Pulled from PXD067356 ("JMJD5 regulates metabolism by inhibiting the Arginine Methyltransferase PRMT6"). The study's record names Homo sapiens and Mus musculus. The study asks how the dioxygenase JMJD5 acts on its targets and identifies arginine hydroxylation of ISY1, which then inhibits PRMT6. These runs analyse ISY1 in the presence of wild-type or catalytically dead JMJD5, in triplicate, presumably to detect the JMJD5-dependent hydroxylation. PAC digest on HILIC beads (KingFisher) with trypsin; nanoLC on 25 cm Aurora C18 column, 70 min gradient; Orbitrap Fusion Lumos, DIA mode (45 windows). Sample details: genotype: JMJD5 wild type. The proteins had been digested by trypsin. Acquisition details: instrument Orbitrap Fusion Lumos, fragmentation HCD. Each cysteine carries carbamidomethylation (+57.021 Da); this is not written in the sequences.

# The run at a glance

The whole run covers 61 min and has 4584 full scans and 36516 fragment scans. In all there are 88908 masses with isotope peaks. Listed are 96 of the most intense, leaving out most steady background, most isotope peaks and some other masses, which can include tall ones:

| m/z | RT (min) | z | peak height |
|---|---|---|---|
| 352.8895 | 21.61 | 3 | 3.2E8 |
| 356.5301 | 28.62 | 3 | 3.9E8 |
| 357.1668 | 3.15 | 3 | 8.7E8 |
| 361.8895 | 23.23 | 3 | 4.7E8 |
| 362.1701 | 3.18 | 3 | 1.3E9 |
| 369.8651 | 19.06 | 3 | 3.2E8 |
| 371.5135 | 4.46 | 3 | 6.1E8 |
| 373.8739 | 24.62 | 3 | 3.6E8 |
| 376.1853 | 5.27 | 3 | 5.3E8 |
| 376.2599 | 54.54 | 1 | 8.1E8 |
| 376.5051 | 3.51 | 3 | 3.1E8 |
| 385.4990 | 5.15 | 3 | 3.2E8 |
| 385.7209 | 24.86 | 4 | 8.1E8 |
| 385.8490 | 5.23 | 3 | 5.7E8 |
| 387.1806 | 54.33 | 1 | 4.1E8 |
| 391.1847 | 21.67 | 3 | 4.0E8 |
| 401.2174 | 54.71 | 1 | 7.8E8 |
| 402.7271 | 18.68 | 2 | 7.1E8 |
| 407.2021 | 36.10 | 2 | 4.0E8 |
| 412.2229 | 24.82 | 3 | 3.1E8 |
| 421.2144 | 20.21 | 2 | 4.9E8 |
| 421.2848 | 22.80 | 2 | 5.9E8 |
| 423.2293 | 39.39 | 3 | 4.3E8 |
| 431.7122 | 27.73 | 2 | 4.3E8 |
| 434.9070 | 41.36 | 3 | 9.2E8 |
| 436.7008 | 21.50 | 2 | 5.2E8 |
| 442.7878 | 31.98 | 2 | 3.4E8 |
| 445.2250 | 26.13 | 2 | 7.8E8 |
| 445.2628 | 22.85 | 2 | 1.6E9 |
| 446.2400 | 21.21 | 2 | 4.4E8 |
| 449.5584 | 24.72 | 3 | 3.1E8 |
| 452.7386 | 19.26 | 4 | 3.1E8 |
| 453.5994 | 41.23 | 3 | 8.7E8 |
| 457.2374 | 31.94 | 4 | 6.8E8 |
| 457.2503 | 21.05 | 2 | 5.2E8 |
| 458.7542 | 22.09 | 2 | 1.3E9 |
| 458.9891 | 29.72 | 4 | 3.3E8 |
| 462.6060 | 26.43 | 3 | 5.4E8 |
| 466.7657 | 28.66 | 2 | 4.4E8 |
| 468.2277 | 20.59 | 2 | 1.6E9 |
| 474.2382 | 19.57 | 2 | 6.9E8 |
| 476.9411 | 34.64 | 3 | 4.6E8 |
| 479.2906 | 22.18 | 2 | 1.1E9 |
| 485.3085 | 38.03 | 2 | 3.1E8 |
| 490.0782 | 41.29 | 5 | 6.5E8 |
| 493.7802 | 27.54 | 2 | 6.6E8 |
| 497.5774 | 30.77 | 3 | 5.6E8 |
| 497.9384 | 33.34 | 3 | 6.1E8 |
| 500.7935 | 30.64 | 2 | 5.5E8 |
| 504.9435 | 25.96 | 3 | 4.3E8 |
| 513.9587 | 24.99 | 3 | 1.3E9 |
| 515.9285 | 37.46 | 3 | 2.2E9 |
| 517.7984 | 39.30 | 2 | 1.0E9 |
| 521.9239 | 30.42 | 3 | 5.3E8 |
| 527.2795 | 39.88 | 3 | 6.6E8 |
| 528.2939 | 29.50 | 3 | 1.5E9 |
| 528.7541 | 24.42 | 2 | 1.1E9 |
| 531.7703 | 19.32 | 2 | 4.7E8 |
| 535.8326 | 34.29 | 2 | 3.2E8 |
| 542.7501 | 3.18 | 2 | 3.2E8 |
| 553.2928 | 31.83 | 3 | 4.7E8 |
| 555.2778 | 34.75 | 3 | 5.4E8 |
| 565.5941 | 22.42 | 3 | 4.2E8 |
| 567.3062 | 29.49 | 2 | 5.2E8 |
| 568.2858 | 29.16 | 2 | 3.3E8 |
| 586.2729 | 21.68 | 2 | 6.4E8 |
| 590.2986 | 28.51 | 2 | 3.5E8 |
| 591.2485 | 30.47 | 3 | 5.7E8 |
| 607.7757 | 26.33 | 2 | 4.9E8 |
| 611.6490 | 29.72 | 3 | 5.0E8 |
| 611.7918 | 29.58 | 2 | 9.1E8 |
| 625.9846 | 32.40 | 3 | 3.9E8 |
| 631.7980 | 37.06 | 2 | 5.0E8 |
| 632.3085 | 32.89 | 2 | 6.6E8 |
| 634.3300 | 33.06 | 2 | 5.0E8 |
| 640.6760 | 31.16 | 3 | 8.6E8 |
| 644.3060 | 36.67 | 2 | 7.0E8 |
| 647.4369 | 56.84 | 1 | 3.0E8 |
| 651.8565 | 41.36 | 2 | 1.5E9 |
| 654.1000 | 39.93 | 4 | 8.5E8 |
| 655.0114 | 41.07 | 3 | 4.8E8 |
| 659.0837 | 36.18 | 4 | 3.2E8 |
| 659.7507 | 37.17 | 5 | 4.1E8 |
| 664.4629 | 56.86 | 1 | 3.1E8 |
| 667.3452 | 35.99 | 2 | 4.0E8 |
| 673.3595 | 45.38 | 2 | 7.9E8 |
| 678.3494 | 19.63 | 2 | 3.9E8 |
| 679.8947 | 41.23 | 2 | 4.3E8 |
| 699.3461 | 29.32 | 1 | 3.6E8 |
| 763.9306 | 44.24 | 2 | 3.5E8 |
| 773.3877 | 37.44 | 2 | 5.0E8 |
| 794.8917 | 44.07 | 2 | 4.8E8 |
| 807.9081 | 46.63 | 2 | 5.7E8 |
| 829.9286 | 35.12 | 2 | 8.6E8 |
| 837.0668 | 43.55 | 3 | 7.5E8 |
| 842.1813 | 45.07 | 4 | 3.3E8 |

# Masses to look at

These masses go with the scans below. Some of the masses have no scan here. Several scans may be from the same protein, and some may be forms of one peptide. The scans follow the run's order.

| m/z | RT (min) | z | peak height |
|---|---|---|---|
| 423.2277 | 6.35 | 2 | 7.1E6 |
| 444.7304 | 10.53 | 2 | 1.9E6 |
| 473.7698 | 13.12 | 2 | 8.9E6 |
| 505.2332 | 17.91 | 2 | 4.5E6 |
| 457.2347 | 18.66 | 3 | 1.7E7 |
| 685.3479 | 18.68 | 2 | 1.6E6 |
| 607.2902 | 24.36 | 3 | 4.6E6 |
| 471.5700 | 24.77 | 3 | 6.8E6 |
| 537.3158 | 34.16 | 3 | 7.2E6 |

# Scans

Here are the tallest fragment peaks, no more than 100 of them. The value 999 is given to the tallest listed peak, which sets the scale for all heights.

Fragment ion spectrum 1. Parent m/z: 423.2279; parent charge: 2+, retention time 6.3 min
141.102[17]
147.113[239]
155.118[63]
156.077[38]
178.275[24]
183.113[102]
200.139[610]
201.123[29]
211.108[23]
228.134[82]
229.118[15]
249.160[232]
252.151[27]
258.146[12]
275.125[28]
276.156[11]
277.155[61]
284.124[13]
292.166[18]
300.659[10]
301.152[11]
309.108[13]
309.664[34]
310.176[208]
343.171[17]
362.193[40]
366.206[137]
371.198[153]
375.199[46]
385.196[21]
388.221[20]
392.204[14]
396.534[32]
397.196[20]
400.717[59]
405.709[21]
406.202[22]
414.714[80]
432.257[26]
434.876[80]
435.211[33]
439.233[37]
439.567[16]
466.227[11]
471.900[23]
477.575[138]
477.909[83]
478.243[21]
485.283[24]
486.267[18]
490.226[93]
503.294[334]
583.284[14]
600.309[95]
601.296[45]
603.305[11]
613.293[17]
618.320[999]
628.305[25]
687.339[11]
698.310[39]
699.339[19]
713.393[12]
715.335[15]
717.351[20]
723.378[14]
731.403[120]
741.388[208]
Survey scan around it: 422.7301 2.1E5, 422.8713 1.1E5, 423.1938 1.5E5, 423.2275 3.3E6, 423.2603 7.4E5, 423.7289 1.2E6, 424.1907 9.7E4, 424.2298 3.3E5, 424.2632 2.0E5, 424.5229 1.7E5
Matched peaks: y1 +K = 147.113 | y2 +E = 276.156 | y3 +R = 432.257 | y4 +A = 503.294 | y4^2+ = 252.151 | y5 +D = 618.320 | y5^2+ = 309.664 | y6 +L = 731.403 | y6^2+ = 366.206 | b2 +NL = 228.134 | b6 = 699.339 | y2-H2O = 258.146 | y4-H2O = 485.283 | y4-NH3 = 486.267 | y5-H2O = 600.309 | y5-NH3 = 601.296 | y5-H2O^2+ = 300.659 | y5-NH3^2+ = 301.152 | y6-H2O = 713.393 | b2-NH3 = 211.108 | a2 = 200.139 | precursor-NH3^2+ = 414.714 | internal LD-CO = 201.123 | internal LD = 229.118 | internal DAR = 343.171
Possible peptides: {"NLDAREK": 0.99}
Source protein: Bcl-2-associated transcription factor 1 (BCLAF1, Q9NYF8)

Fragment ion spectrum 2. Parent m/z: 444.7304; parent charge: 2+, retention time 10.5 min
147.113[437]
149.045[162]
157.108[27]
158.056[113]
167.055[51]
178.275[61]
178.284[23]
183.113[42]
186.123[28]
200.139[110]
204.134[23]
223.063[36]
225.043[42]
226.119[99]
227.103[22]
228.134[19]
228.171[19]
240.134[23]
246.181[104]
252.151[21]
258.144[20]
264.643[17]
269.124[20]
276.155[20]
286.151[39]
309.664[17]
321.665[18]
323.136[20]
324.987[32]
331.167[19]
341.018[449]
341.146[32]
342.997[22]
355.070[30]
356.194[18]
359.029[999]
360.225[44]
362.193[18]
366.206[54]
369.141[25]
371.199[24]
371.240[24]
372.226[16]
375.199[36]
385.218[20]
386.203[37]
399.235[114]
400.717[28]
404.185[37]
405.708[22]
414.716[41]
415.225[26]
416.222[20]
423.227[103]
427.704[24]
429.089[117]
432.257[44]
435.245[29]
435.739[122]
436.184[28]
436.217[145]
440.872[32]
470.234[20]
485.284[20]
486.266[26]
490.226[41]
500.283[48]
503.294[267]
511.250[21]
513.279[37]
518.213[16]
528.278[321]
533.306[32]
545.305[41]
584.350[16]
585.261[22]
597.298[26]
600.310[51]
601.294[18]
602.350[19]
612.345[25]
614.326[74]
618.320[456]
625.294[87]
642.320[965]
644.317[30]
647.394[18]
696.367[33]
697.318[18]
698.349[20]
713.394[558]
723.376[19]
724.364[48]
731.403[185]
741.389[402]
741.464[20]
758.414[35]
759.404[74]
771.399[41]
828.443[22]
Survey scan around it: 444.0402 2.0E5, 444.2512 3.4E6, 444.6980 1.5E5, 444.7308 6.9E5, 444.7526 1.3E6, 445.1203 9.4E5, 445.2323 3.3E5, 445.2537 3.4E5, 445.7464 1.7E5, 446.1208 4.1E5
Against scan 1, this peptide measures about 43.00 Da heavier. Recurring here: that scan's y2, y3, y4, y4^2+, y5, y5^2+, y6 and y6^2+.
Matched peaks: y1 +K = 147.113 | y2 +E = 276.155 | y3 +R = 432.257 | y4 +A = 503.294 | y4^2+ = 252.151 | y5 +D = 618.320 | y5^2+ = 309.664 | y6 +L = 731.403 | y6^2+ = 366.206 | b1 +(carb)-N = 158.056 | y2-H2O = 258.144 | y3-NH3 = 415.225 | y4-H2O = 485.284 | y4-NH3 = 486.266 | y5-H2O = 600.310 | y5-NH3 = 601.294 | y6-H2O = 713.394 | b3-NH3 = 369.141 | precursor-NH3^2+ = 436.217
Possible peptides: {"(carb)-NLDAREK": 0.90}
Source protein: Bcl-2-associated transcription factor 1 (BCLAF1, Q9NYF8)

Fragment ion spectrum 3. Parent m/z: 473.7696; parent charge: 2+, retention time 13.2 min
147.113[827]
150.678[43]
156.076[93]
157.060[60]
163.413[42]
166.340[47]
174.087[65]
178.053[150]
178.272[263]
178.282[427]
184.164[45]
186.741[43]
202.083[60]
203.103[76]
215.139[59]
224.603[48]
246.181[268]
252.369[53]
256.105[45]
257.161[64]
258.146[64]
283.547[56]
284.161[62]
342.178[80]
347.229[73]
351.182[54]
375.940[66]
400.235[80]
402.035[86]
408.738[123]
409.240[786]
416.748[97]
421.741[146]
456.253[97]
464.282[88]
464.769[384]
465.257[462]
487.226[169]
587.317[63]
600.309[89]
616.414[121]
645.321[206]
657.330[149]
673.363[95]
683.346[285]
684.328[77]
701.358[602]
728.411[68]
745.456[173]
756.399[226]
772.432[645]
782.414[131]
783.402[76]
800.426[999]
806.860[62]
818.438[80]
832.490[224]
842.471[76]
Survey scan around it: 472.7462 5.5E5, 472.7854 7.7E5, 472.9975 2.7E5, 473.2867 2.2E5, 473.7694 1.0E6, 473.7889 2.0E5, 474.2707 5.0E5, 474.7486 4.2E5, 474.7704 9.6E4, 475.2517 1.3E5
Matched peaks: y1 +K = 147.113 | y2 +V = 246.181 | y3 +T = 347.229 | y5 +RI = 616.414 | y6 +E = 745.456 | y7 +S = 832.490 | y7^2+ = 416.748 | b2 +NS = 202.083 | b4 +ER = 487.226 | b5 +I = 600.309 | b6 +T = 701.358 | b6^2+ = 351.182 | b7 +V = 800.426 | b6-H2O = 683.346 | b6-NH3 = 684.328 | b6-H2O^2+ = 342.178 | b7-H2O = 782.414 | b7-NH3 = 783.402 | a2 = 174.087 | a6 = 673.363 | a7 = 772.432 | precursor-H2O^2+ = 464.769 | precursor-NH3^2+ = 465.257 | internal IT = 215.139
Possible peptides: {"NSERITVK": 0.99}
Source protein: Bcl-2-associated transcription factor 1 (BCLAF1, Q9NYF8)

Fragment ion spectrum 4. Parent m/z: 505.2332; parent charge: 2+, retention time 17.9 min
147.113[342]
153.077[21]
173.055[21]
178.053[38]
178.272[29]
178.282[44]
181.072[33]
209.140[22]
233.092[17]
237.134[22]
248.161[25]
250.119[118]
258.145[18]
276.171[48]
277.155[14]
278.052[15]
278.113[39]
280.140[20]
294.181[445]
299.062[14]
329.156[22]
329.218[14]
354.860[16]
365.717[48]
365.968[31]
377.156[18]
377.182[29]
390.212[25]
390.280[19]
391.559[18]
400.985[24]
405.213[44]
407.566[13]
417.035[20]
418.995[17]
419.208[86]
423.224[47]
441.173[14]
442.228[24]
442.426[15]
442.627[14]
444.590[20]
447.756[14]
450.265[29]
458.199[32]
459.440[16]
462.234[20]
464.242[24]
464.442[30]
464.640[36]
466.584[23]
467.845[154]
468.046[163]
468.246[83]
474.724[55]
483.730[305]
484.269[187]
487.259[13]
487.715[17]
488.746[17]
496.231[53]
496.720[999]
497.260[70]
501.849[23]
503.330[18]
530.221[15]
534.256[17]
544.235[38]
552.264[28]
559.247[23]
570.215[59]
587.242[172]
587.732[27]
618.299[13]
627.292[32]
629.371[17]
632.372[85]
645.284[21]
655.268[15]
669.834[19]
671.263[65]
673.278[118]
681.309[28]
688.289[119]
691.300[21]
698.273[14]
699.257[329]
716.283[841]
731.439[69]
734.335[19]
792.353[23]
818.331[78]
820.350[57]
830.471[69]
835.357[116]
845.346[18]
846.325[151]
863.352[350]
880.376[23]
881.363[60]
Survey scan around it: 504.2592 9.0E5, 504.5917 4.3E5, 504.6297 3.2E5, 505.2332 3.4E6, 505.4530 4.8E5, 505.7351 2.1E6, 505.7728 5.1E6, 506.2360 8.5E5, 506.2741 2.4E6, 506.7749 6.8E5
Matched peaks: y1 +K = 147.113 | y2 +F = 294.181 | y3 +E = 423.224 | y4 +E = 552.264 | y5 +E = 681.309 | y6^2+ +R = 419.208 | b1 +(carb)-E = 173.055 | b2 +R = 329.156 | b3 +E = 458.199 | b4 +E = 587.242 | b5 +E = 716.283 | b6 +F = 863.352 | y2-H2O = 276.171 | y2-NH3 = 277.155 | y3-H2O = 405.213 | y4-H2O = 534.256 | b3-NH3 = 441.173 | b4-NH3 = 570.215 | b5-H2O = 698.273 | b5-NH3 = 699.257 | b6-H2O = 845.346 | b6-NH3 = 846.325 | a4 = 559.247 | a5 = 688.289 | a6 = 835.357 | precursor-H2O^2+ = 496.231 | precursor-NH3^2+ = 496.720 | internal REEE = 544.235
Possible peptides: {"(carb)-EREEEFK": 0.85}
Source protein: Bcl-2-associated transcription factor 1 (BCLAF1, Q9NYF8)

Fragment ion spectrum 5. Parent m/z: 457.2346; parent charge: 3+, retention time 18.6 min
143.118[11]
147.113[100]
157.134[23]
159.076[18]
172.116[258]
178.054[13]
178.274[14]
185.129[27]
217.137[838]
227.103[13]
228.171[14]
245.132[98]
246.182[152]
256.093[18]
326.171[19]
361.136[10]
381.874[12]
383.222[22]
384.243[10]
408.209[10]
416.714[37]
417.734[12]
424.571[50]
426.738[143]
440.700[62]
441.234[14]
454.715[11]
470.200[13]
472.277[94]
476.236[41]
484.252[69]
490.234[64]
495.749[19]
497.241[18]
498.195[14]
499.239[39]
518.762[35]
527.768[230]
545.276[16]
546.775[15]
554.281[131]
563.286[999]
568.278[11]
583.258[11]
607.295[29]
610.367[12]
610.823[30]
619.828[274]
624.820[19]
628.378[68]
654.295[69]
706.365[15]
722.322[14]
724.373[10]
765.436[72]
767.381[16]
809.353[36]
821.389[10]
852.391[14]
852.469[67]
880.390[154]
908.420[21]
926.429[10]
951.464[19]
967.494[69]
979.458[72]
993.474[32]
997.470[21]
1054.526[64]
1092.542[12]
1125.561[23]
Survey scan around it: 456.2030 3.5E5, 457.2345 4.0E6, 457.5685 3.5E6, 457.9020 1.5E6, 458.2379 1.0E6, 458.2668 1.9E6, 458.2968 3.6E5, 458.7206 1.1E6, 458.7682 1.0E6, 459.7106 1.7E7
Matched peaks: y1 +K = 147.113 | y2 +V = 246.182 | y4 +PE = 472.277 | y5 +R = 628.378 | y6 +H = 765.436 | y6^2+ = 383.222 | y7 +S = 852.469 | y7^2+ = 426.738 | y8 +D = 967.494 | y8^2+ = 484.252 | y9 +S = 1054.526 | y9^2+ = 527.768 | y10 +A = 1125.561 | y10^2+ = 563.286 | y11^2+ +I = 619.828 | b2 +MI = 245.132 | y2-H2O = 228.171 | y5-H2O = 610.367 | y7-H2O^2+ = 417.734 | y9-H2O^2+ = 518.762 | y10-H2O^2+ = 554.281 | y11-H2O^2+ = 610.823 | a2 = 217.137 | internal IA-CO = 157.134 | internal AS = 159.076 | internal IA = 185.129 | internal PE = 227.103 | internal PEV = 326.171 | internal ASDS = 361.136
Possible peptides: {"MIASDSHRPEVK": 0.99}
Source protein: Bcl-2-associated transcription factor 1 (BCLAF1, Q9NYF8)

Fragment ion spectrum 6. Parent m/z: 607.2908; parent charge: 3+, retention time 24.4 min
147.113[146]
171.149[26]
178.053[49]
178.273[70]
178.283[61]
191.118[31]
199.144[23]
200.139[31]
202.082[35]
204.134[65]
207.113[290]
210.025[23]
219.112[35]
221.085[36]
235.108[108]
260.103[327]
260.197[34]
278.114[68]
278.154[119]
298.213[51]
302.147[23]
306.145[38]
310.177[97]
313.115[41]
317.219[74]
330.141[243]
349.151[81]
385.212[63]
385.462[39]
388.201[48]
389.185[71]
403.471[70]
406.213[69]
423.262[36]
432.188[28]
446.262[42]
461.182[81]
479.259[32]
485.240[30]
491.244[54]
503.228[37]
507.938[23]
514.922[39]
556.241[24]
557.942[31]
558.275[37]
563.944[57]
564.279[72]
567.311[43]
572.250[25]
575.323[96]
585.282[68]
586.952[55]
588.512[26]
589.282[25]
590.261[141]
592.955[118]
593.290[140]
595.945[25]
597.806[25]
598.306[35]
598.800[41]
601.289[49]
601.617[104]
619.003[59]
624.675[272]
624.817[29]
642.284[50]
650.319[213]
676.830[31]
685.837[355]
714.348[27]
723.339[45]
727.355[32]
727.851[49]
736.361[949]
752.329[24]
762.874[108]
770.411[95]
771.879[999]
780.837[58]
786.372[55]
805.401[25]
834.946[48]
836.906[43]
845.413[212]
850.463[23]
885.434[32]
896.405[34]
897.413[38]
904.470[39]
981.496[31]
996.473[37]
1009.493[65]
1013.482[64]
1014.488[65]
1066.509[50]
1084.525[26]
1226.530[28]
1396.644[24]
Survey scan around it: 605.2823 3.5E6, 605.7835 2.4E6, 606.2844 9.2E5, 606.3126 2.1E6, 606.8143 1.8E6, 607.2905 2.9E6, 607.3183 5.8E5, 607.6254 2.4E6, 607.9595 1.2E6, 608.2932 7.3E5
Matched peaks: y1 +K = 147.113 | y2 +L = 260.197 | y3 +G = 317.219 | y4 +E = 446.262 | y7 +TEE = 805.401 | y11^2+ = 650.319 | y12^2+ +A = 685.837 | y13^2+ +T = 736.361 | y13^3+ = 491.244 | y14^2+ +A = 771.879 | y14^3+ = 514.922 | y15^2+ +F = 845.413 | y15^3+ = 563.944 | b2 +(carb)-SF = 278.114 | b3 +A = 349.151 | b13^2+ = 752.329 | b14^2+ +G = 780.837 | y5-NH3 = 558.275 | y12-H2O^2+ = 676.830 | y13-H2O^2+ = 727.355 | y13-NH3^2+ = 727.851 | y14-H2O^2+ = 762.874 | y15-NH3^2+ = 836.906 | b2-H2O = 260.103 | b4-H2O = 432.188 | b5-H2O = 503.228 | b6-H2O = 590.261 | precursor-H2O^3+ = 601.289 | precursor-NH3^3+ = 601.617 | internal FA-CO = 191.118 | internal FA = 219.112 | y15^3+ M+1 = 564.279
Possible peptides: {"(carb)-SFATASHRNTEEEGLK": 0.90}
Source protein: Bcl-2-associated transcription factor 1 (BCLAF1, Q9NYF8)

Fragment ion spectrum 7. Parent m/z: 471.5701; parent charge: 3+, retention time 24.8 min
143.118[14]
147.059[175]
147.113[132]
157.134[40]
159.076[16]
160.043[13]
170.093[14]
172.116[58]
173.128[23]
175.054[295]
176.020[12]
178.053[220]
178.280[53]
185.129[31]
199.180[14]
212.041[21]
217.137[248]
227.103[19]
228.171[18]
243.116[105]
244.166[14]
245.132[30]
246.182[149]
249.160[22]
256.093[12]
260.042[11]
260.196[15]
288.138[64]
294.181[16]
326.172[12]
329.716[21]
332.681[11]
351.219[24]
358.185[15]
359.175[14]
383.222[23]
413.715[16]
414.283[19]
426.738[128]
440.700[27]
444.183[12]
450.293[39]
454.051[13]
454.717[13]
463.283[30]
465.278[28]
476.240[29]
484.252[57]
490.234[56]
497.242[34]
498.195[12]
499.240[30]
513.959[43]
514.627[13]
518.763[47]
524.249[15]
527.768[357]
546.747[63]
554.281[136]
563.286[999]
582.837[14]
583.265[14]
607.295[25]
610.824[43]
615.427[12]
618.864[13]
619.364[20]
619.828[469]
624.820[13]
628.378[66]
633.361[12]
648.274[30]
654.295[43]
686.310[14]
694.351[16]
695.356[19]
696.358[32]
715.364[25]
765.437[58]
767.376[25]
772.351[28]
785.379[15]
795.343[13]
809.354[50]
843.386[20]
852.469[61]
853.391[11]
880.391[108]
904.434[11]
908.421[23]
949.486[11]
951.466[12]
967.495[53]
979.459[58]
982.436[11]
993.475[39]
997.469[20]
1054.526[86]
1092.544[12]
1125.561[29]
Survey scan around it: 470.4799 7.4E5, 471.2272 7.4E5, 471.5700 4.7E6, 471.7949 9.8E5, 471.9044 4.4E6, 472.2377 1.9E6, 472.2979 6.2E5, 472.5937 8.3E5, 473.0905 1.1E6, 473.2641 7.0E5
Against scan 5, the neutral mass is about 43.01 Da heavier. Shared peaks include that scan's y7^2+, y8, y8^2+, y9, y9^2+, y10, y10^2+ and y11^2+. Shifted by that mass: scan 5's b2 to 288.138.
Matched peaks: y1 +K = 147.113 | y2 +V = 246.182 | y5 +RPE = 628.378 | y6 +H = 765.437 | y6^2+ = 383.222 | y7 +S = 852.469 | y7^2+ = 426.738 | y8 +D = 967.495 | y8^2+ = 484.252 | y9 +S = 1054.526 | y9^2+ = 527.768 | y10 +A = 1125.561 | y10^2+ = 563.286 | y11^2+ +I = 619.828 | b1 +(carb)-M = 175.054 | b2 +I = 288.138 | b3 +A = 359.175 | y2-H2O = 228.171 | y8-H2O = 949.486 | y9-H2O^2+ = 518.763 | y10-H2O^2+ = 554.281 | y11-H2O^2+ = 610.824 | a1 = 147.059 | internal IA-CO = 157.134 | internal AS = 159.076 | internal IA = 185.129 | internal PE = 227.103 | internal PEV = 326.172
Possible peptides: {"(carb)-MIASDSHRPEVK": 0.90}
Source protein: Bcl-2-associated transcription factor 1 (BCLAF1, Q9NYF8)

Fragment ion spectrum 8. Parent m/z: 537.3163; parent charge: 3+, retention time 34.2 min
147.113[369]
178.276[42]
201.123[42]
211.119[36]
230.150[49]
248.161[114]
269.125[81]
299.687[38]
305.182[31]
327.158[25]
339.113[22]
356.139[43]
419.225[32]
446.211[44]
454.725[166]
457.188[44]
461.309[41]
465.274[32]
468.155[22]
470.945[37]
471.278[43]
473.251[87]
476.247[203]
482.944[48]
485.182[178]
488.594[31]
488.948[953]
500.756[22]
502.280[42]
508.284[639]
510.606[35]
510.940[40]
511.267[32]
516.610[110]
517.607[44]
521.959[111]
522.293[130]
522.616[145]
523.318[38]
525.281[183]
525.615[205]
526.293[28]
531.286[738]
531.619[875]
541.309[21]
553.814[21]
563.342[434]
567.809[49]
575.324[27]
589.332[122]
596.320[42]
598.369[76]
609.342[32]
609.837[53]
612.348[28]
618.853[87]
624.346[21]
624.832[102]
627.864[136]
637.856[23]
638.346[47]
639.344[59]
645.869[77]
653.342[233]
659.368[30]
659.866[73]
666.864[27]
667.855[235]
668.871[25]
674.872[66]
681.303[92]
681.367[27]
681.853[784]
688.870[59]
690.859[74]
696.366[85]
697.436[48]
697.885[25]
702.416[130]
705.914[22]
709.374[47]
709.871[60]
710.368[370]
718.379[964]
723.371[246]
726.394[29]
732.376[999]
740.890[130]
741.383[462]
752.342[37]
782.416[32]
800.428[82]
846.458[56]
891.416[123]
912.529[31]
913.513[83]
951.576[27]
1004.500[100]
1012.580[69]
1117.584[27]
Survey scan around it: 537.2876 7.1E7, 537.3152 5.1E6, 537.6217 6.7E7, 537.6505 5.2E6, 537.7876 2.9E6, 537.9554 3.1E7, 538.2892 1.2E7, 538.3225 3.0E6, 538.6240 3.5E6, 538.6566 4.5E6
Matched peaks: none
Possible peptides: unknown

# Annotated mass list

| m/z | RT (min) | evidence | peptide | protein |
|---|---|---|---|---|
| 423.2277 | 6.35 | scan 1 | NLDAREK | BCLAF1 |
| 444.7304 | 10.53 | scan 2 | (carb)-NLDAREK | BCLAF1 |
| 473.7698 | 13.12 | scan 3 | NSERITVK | BCLAF1 |
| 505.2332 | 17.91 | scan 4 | (carb)-EREEEFK | BCLAF1 |
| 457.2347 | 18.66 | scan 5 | MIASDSHRPEVK | BCLAF1 |
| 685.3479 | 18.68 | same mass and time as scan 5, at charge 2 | MIASDSHRPEVK | BCLAF1 |
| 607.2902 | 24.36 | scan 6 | (carb)-SFATASHRNTEEEGLK | BCLAF1 |
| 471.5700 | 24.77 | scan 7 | (carb)-MIASDSHRPEVK | BCLAF1 |
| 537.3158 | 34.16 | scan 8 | unlabelled | - |

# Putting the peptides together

- Scans 1, 2, 3, 4, 5, 6 and 7: 5 peptides of Bcl-2-associated transcription factor 1 (BCLAF1, Q9NYF8). These scans cover residues 422-437, 484-491, 518-524, 537-548 and 772-778 of its 920 residues.